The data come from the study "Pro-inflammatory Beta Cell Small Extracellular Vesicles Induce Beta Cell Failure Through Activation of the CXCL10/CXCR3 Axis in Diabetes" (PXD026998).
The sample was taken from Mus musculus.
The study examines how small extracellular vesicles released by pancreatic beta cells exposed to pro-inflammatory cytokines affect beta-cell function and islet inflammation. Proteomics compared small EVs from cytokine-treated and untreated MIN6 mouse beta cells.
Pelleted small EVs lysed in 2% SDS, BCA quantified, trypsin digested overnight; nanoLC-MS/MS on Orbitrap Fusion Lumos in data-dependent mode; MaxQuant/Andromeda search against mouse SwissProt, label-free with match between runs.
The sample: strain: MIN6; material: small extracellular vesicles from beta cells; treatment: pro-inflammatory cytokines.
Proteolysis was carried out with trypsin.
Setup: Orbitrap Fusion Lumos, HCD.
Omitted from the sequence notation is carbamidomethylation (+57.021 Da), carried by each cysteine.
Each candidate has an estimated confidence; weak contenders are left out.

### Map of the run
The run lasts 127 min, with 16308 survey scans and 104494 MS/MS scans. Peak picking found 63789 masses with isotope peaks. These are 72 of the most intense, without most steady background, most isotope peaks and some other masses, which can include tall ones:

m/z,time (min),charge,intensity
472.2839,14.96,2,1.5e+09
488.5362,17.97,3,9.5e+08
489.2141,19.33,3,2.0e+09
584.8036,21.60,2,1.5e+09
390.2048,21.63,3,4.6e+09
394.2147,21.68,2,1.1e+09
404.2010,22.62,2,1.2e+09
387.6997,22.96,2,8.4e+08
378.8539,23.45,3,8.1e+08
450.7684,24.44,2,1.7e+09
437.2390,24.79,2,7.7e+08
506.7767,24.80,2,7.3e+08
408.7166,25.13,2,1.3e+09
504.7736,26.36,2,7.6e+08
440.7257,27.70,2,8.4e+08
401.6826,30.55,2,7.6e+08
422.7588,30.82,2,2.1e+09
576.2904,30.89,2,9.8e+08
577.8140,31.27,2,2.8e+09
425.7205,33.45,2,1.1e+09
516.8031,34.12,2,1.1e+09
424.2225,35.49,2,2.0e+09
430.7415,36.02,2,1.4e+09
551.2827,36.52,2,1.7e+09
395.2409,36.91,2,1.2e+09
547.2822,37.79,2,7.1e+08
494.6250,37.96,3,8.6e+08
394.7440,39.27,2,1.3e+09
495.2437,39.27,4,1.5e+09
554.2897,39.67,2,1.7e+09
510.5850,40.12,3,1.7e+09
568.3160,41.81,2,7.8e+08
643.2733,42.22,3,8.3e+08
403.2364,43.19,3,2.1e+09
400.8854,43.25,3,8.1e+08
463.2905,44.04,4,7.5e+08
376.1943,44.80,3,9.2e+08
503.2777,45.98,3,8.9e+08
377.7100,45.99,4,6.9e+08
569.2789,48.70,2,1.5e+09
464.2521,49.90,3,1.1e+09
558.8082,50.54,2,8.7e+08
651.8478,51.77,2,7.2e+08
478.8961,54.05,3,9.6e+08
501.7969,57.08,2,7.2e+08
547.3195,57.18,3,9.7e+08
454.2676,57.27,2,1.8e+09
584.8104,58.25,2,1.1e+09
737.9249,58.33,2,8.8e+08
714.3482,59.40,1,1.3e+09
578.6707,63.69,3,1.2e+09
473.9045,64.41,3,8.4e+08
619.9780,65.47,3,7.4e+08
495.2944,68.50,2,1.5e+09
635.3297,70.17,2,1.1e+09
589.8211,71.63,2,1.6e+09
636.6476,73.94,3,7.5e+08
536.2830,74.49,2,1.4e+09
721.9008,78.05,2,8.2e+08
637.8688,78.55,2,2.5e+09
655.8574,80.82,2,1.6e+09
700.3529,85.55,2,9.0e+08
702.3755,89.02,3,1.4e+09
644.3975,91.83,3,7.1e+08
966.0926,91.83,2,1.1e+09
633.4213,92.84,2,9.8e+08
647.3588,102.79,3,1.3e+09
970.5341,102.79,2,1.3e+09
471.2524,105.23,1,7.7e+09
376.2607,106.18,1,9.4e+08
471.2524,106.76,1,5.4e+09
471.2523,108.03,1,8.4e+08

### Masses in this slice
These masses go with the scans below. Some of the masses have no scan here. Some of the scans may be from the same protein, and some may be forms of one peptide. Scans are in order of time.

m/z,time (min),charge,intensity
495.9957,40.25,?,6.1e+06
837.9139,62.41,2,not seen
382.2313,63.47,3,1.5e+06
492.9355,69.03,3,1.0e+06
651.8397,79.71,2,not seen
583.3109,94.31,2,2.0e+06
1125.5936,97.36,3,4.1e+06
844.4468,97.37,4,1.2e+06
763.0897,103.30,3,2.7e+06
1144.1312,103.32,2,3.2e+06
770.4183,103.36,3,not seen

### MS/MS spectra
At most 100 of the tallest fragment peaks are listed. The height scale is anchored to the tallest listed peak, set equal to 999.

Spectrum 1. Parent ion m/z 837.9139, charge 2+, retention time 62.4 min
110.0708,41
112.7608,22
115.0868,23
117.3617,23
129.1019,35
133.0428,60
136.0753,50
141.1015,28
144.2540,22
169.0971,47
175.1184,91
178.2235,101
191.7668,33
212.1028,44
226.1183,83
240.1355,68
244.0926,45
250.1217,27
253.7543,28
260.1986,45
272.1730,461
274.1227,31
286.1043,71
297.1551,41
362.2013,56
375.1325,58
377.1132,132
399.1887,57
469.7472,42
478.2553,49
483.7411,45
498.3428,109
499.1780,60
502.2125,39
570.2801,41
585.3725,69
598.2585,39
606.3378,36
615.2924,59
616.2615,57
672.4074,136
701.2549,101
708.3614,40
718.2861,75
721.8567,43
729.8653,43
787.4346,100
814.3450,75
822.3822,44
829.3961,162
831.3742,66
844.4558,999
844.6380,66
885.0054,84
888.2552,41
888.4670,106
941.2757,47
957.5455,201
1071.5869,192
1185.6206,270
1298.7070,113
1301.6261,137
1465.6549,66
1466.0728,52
Peaks accounted for:
| m/z | ion |
|---|---|
| 175.1184 | y1 |
| 498.3428 | y4 |
| 585.3725 | y5 |
| 672.4074 | y6 |
| 787.4346 | y7 |
| 844.4558 | y8 |
| 957.5455 | y9 |
| 1071.5869 | y10 |
| 1185.6206 | y11 |
| 1298.7070 | y12 |
| 729.8653 | y13^2+ |
| 377.1132 | b3 |
| 718.2861 | b6 |
| 831.3742 | b7 |
| 701.2549 | b6-17 |
| 814.3450 | b7-17 |
| 829.3961 | parent-17^2+ |
| 274.1227 | int CL |
| 502.2125 | int CLNN |
| 133.0428 | imm(C(cam)) |
Plausible peptides:
  SECLNNIGDSSPLIR (firm)

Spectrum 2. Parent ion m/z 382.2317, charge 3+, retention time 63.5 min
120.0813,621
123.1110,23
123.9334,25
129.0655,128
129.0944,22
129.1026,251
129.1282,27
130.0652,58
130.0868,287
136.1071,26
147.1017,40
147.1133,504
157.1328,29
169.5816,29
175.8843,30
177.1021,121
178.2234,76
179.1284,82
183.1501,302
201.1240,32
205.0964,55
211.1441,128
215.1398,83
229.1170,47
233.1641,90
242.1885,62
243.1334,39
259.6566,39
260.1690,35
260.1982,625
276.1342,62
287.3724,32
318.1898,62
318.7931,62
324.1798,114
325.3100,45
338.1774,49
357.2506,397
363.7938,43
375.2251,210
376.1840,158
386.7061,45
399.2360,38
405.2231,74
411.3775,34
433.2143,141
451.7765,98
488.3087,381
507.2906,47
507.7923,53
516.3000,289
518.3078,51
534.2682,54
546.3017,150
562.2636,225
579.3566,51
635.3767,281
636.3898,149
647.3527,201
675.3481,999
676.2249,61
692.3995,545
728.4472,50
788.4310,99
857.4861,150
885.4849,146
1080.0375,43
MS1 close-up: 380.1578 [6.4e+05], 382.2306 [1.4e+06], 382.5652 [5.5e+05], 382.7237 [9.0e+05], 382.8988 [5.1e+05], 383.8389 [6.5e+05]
Peaks accounted for:
| m/z | ion |
|---|---|
| 147.1133 | y1 |
| 260.1982 | y2 |
| 357.2506 | y3 |
| 179.1284 | y3^2+ |
| 451.7765 | y7^2+ |
| 516.3000 | y8^2+ |
| 243.1334 | b2 |
| 399.2360 | b3 |
| 546.3017 | b4 |
| 675.3481 | b5 |
| 338.1774 | b5^2+ |
| 788.4310 | b6 |
| 885.4849 | b7 |
| 129.1026 | y1-18 |
| 130.0868 | y1-17 |
| 242.1885 | y2-18 |
| 507.2906 | y8-18^2+ |
| 215.1398 | a2 |
| 518.3078 | a4 |
| 647.3527 | a5 |
| 857.4861 | a7 |
| 183.1501 | int IP-28 |
| 211.1441 | int IP |
| 562.2636 | int ERFE |
| 120.0813 | imm(F) |
| 507.7923 | y8-18^2+ iso1 |
Plausible peptides:
  LERFEIPIK (firm)
Probably co-isolated: AGFLDLK [z=2] - b2 129.0655, b3 276.1342, y3 375.2251, y4 488.3087, y5 635.3767, y6 692.3995

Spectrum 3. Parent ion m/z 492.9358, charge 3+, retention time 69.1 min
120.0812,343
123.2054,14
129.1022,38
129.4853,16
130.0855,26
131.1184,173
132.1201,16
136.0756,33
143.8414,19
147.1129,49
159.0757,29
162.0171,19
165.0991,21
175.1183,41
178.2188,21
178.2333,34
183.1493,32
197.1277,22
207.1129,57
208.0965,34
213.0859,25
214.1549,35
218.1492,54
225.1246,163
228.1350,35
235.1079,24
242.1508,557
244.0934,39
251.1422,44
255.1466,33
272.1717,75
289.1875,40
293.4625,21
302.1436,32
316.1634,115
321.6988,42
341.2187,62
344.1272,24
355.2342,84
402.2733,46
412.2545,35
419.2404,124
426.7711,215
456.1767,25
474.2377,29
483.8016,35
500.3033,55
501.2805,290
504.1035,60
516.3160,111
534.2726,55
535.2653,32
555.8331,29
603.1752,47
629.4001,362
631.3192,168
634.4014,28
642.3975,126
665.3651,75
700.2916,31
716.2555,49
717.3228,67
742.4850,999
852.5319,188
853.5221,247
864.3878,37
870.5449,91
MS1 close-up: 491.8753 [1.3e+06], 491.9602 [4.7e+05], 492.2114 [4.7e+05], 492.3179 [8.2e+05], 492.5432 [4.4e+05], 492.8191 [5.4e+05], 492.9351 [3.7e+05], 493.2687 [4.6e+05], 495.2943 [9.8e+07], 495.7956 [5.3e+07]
Peaks accounted for:
| m/z | ion |
|---|---|
| 175.1183 | y1 |
| 642.3975 | y5 |
| 321.6988 | y5^2+ |
| 852.5319 | y7 |
| 426.7711 | y7^2+ |
| 500.3033 | y8^2+ |
| 665.3651 | y11^2+ |
| 235.1079 | b2 |
| 207.1129 | a2 |
| 120.0812 | imm(F) |
Plausible peptides:
  FSDQFPLPLKER (fair)
Probably co-isolated: LQILNLAAK [z=2] - y1 147.1129, y2 218.1492, b2 242.1508, y3 289.1875, b3 355.2342, y4 402.2733, y5 516.3160, y6 629.4001, y7 742.4850, y8 870.5449

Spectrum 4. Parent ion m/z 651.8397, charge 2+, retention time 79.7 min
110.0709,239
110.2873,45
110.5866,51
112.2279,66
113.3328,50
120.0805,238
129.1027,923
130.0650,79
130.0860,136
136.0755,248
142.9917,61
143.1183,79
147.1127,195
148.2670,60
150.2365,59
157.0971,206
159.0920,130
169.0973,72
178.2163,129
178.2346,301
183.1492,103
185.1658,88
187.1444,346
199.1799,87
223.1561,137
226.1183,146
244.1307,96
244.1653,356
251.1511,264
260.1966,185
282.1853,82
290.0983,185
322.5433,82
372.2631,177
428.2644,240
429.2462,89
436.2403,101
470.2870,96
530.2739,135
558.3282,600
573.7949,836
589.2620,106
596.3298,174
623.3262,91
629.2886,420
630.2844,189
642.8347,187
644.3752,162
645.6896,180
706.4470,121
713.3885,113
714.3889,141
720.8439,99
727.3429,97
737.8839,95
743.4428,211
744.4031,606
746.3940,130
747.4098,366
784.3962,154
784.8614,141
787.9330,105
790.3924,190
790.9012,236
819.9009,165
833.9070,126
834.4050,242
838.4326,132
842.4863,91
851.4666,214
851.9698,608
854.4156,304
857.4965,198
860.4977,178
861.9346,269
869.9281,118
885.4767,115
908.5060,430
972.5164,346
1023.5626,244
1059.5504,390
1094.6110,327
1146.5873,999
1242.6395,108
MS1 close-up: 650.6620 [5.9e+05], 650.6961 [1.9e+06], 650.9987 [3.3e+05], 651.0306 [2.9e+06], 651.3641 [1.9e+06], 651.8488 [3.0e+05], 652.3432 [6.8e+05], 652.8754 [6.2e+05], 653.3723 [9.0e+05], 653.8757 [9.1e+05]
Peaks accounted for:
| m/z | ion |
|---|---|
| 147.1127 | y1 |
| 244.1653 | y2 |
| 372.2631 | y3 |
| 558.3282 | y5 |
| 744.4031 | y6 |
| 857.4965 | y7 |
| 429.2462 | y7^2+ |
| 972.5164 | y8 |
| 1059.5504 | y9 |
| 530.2739 | y9^2+ |
| 1146.5873 | y10 |
| 573.7949 | y10^2+ |
| 623.3262 | y11^2+ |
| 157.0971 | b2 |
| 244.1307 | b3 |
| 130.0860 | y1-17 |
| 226.1183 | b3-18 |
| 727.3429 | b7-18 |
| 129.1027 | a2 |
| 642.8347 | parent-18^2+ |
| 290.0983 | int SSD |
| 159.0920 | imm(W) |
Plausible peptides:
  GVSSDLWGEKPK (firm)

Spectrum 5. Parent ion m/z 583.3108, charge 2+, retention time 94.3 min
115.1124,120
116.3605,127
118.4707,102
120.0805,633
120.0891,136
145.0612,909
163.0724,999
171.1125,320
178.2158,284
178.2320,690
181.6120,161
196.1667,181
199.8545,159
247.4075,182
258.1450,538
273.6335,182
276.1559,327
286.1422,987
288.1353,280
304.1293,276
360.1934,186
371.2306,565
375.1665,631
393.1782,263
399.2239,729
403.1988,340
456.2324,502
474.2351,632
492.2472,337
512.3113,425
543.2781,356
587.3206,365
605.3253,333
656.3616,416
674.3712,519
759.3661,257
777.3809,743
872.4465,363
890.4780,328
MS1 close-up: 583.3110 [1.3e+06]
Peaks accounted for:
| m/z | ion |
|---|---|
| 163.0724 | y2 |
| 276.1559 | y3 |
| 674.3712 | y7 |
| 393.1782 | b4 |
| 492.2472 | b5 |
| 605.3253 | b6 |
| 777.3809 | b8 |
| 890.4780 | b9 |
| 145.0612 | y2-18 |
| 258.1450 | y3-18 |
| 371.2306 | y4-18 |
| 543.2781 | y6-18 |
| 656.3616 | y7-18 |
| 288.1353 | b3-18 |
| 375.1665 | b4-18 |
| 474.2351 | b5-18 |
| 587.3206 | b6-18 |
| 759.3661 | b8-18 |
| 872.4465 | b9-18 |
| 171.1125 | int LG |
| 286.1422 | int LGD |
| 399.2239 | int LGDI |
| 120.0805 | imm(F) |
Plausible peptides:
  ASFSVLGDILGS (firm)

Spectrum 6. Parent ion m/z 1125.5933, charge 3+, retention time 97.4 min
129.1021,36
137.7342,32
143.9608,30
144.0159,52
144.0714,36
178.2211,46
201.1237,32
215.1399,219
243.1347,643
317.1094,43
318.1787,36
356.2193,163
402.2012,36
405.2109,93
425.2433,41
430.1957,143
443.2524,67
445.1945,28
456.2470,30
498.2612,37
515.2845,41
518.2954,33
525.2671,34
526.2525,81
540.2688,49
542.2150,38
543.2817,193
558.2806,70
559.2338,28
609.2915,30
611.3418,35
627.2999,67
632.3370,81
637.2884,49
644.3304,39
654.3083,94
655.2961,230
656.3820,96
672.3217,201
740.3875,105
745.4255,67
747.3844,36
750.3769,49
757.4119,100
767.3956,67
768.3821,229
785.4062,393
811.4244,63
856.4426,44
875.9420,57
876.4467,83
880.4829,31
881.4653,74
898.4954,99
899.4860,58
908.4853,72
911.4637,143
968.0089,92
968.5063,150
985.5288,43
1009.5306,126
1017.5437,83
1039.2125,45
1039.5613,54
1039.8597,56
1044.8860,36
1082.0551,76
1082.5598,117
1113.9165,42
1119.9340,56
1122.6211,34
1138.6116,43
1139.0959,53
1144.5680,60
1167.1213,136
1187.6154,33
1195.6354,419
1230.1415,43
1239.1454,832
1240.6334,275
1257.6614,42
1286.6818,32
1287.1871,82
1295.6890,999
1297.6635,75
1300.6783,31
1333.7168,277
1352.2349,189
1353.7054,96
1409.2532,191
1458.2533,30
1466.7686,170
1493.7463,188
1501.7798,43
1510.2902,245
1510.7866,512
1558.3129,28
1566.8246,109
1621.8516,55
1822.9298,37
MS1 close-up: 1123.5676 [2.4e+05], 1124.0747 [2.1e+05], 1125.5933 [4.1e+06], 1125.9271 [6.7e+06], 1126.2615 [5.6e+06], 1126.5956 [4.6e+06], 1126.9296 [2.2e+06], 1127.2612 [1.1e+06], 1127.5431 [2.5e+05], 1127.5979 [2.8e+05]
Peaks accounted for:
| m/z | ion |
|---|---|
| 318.1787 | y3 |
| 405.2109 | y4 |
| 518.2954 | y5 |
| 632.3370 | y6 |
| 745.4255 | y7 |
| 908.4853 | y8 |
| 1009.5306 | y9 |
| 1122.6211 | y10 |
| 1333.7168 | y12 |
| 1493.7463 | y13 |
| 747.3844 | y13^2+ |
| 1621.8516 | y14 |
| 811.4244 | y14^2+ |
| 875.9420 | y15^2+ |
| 911.4637 | y16^2+ |
| 968.0089 | y17^2+ |
| 1017.5437 | y18^2+ |
| 1082.0551 | y19^2+ |
| 1138.6116 | y20^2+ |
| 1167.1213 | y21^2+ |
| 1195.6354 | y22^2+ |
| 1239.1454 | y23^2+ |
| 1295.6890 | y24^2+ |
| 1352.2349 | y25^2+ |
| 1409.2532 | y26^2+ |
| 1466.7686 | y27^2+ |
| 1510.2902 | y28^2+ |
| 1566.8246 | y29^2+ |
| 1044.8860 | y29^3+ |
| 243.1347 | b2 |
| 356.2193 | b3 |
| 443.2524 | b4 |
| 558.2806 | b5 |
| 672.3217 | b6 |
| 785.4062 | b7 |
| 898.4954 | b8 |
| 985.5288 | b9 |
| 129.1021 | y1-18 |
| 1230.1415 | y23-18^2+ |
| 1286.6818 | y24-18^2+ |
| 1287.1871 | y24-17^2+ |
| 1458.2533 | y27-17^2+ |
| 1501.7798 | y28-17^2+ |
| 1558.3129 | y29-17^2+ |
| 425.2433 | b4-18 |
| 540.2688 | b5-18 |
| 654.3083 | b6-18 |
| 655.2961 | b6-17 |
| 767.3956 | b7-18 |
| 768.3821 | b7-17 |
| 880.4829 | b8-18 |
| 881.4653 | b8-17 |
| 968.5063 | b9-17 |
| 215.1399 | a2 |
| 644.3304 | a6 |
| 757.4119 | a7 |
| 1119.9340 | parent-17^3+ |
| 201.1237 | int LS |
| 317.1094 | int SDN |
| 430.1957 | int LSDN |
| 445.1945 | int ELSD |
| 456.2470 | int DNII |
| 876.4467 | y15^2+ iso1 |
| 1082.5598 | y19^2+ iso1 |
| 1510.7866 | y28^2+ iso1 |
Plausible peptides:
  LELSDNIISGGLEVLAEKCPNLTYLNLSGNK (firm)

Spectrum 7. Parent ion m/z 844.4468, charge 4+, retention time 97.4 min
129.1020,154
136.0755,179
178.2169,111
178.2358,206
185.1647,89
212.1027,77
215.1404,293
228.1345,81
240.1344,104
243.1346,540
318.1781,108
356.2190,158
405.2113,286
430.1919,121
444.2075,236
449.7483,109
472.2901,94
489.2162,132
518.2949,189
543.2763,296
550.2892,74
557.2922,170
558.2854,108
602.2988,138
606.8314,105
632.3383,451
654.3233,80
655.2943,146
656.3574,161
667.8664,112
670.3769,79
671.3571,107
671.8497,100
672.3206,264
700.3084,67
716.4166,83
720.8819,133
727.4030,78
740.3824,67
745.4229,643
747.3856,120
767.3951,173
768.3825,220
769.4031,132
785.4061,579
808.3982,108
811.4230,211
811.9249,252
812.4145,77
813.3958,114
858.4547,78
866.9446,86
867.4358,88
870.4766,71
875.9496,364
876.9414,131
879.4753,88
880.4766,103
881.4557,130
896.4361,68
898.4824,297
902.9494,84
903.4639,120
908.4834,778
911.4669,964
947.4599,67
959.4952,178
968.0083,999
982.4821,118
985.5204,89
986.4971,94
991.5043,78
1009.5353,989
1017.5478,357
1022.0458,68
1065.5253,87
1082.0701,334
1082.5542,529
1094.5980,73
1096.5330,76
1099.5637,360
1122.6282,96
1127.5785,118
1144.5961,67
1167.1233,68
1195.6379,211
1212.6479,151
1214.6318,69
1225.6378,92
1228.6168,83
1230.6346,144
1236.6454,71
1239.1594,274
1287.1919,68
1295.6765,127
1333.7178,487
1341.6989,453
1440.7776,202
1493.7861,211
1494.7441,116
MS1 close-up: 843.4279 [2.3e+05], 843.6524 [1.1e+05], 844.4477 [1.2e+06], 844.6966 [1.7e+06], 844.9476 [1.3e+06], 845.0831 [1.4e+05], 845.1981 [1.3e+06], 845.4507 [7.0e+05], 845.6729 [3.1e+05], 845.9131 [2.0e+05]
Same neutral mass as scan 6, in a different charge state and at about the same time. Recurring here: that scan's y16^2+, y17^2+, y18^2+, y19^2+, y21^2+, y22^2+, y23^2+ and y24^2+.
Peaks accounted for:
| m/z | ion |
|---|---|
| 318.1781 | y3 |
| 405.2113 | y4 |
| 518.2949 | y5 |
| 632.3383 | y6 |
| 745.4229 | y7 |
| 908.4834 | y8 |
| 1009.5353 | y9 |
| 1122.6282 | y10 |
| 1236.6454 | y11 |
| 1333.7178 | y12 |
| 747.3856 | y13^2+ |
| 811.4230 | y14^2+ |
| 875.9496 | y15^2+ |
| 911.4669 | y16^2+ |
| 968.0083 | y17^2+ |
| 1017.5478 | y18^2+ |
| 1082.0701 | y19^2+ |
| 1167.1233 | y21^2+ |
| 1195.6379 | y22^2+ |
| 1239.1594 | y23^2+ |
| 1295.6765 | y24^2+ |
| 243.1346 | b2 |
| 356.2190 | b3 |
| 558.2854 | b5 |
| 672.3206 | b6 |
| 785.4061 | b7 |
| 898.4824 | b8 |
| 985.5204 | b9 |
| 1099.5637 | b11 |
| 1212.6479 | b12 |
| 1341.6989 | b13 |
| 1440.7776 | b14 |
| 129.1020 | y1-18 |
| 727.4030 | y7-18 |
| 866.9446 | y15-18^2+ |
| 867.4358 | y15-17^2+ |
| 902.9494 | y16-17^2+ |
| 959.4952 | y17-17^2+ |
| 1230.6346 | y23-17^2+ |
| 1287.1919 | y24-17^2+ |
| 655.2943 | b6-17 |
| 767.3951 | b7-18 |
| 768.3825 | b7-17 |
| 880.4766 | b8-18 |
| 881.4557 | b8-17 |
| 1082.5542 | b11-17 |
| 1225.6378 | b23-17^2+ |
| 215.1404 | a2 |
| 212.1027 | int PN |
| 228.1345 | int NI |
| 430.1919 | int LSDN |
| 489.2162 | int AEKC |
| 136.0755 | imm(Y) |
| 811.9249 | y14^2+ iso1 |
Plausible peptides:
  LELSDNIISGGLEVLAEKCPNLTYLNLSGNK (firm)

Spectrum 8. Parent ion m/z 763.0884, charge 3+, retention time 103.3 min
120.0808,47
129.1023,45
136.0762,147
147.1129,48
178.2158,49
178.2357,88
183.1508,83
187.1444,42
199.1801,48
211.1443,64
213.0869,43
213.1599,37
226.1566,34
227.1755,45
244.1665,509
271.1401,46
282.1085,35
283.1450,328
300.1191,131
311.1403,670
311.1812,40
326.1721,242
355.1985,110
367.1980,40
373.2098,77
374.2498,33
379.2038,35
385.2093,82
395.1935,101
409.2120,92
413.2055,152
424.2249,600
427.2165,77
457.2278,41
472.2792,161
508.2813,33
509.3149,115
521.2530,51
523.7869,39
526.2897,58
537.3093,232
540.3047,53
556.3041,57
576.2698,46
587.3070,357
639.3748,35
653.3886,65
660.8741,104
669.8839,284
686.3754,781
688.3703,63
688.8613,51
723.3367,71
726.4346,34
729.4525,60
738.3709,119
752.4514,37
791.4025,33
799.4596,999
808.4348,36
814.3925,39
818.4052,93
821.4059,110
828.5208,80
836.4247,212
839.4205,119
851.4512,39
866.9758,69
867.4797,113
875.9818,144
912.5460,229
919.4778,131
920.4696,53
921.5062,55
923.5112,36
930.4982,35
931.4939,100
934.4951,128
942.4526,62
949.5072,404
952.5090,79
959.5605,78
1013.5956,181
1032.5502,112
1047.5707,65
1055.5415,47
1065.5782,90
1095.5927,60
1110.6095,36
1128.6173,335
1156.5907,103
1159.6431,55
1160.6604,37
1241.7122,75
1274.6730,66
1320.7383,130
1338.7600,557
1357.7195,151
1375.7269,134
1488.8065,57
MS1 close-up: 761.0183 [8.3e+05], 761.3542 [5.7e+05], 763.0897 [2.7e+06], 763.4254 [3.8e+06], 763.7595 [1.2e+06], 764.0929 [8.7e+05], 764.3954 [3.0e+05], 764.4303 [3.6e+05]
Peaks accounted for:
| m/z | ion |
|---|---|
| 147.1129 | y1 |
| 244.1665 | y2 |
| 373.2098 | y3 |
| 472.2792 | y4 |
| 587.3070 | y5 |
| 686.3754 | y6 |
| 799.4596 | y7 |
| 912.5460 | y8 |
| 1013.5956 | y9 |
| 1128.6173 | y10 |
| 1241.7122 | y11 |
| 1338.7600 | y12 |
| 669.8839 | y12^2+ |
| 875.9818 | y16^2+ |
| 311.1403 | b2 |
| 424.2249 | b3 |
| 537.3093 | b4 |
| 836.4247 | b7 |
| 949.5072 | b8 |
| 1159.6431 | b10 |
| 1274.6730 | b11 |
| 1375.7269 | b12 |
| 1488.8065 | b13 |
| 129.1023 | y1-18 |
| 226.1566 | y2-18 |
| 355.1985 | y3-18 |
| 1110.6095 | y10-18 |
| 556.3041 | y10-17^2+ |
| 1320.7383 | y12-18 |
| 660.8741 | y12-18^2+ |
| 866.9758 | y16-18^2+ |
| 923.5112 | y17-18^2+ |
| 818.4052 | b7-18 |
| 931.4939 | b8-18 |
| 1357.7195 | b12-18 |
| 283.1450 | a2 |
| 509.3149 | a4 |
| 183.1508 | int LP-28 |
| 199.1801 | int IL-28 |
| 211.1443 | int LP |
| 213.0869 | int PD |
| 213.1599 | int LV |
| 227.1755 | int IL |
| 282.1085 | int PDS-18 |
| 300.1191 | int PDS |
| 326.1721 | int LPD |
| 413.2055 | int LPDS |
| 540.3047 | int PLDTL |
| 653.3886 | int PLDTLL |
| 120.0808 | imm(F) |
| 136.0762 | imm(Y) |
| 867.4797 | y16-18^2+ iso1 |
Plausible peptides:
  YFILPDSLPLDTLLVDVEPK (firm)

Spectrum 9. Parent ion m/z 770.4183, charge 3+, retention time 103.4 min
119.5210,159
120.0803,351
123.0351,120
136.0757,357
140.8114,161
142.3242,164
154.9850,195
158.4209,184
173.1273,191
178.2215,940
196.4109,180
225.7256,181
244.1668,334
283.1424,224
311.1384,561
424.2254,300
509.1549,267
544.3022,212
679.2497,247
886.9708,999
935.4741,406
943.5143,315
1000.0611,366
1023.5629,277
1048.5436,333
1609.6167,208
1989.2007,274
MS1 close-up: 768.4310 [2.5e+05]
Peaks accounted for:
| m/z | ion |
|---|---|
| 244.1668 | y2 |
| 886.9708 | y16^2+ |
| 943.5143 | y17^2+ |
| 1000.0611 | y18^2+ |
| 311.1384 | b2 |
| 424.2254 | b3 |
| 283.1424 | a2 |
| 120.0803 | imm(F) |
| 136.0757 | imm(Y) |
Plausible peptides:
  YFILPDSLPLDTLLVDVEPK + a sodium ion in place of a proton (+21.982 Da) (site open) (tentative)

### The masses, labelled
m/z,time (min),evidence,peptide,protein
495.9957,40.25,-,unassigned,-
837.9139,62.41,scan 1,SECLNNIGDSSPLIR,Tnpo1
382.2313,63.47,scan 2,LERFEIPIK,Acsl4
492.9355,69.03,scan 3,FSDQFPLPLKER (uncertain),"Tnpo1, if the peptide is right"
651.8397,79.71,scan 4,GVSSDLWGEKPK,-
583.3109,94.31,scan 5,ASFSVLGDILGS,-
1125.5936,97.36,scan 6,LELSDNIISGGLEVLAEKCPNLTYLNLSGNK,Anp32e
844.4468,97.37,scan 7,LELSDNIISGGLEVLAEKCPNLTYLNLSGNK,Anp32e
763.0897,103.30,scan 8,YFILPDSLPLDTLLVDVEPK,Snrpd1
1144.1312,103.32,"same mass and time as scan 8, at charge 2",YFILPDSLPLDTLLVDVEPK,Snrpd1
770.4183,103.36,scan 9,"YFILPDSLPLDTLLVDVEPK and a sodium ion in place of a proton (+21.982 Da), position not fixed by the fragments (only a guess)","Snrpd1, if the peptide is right"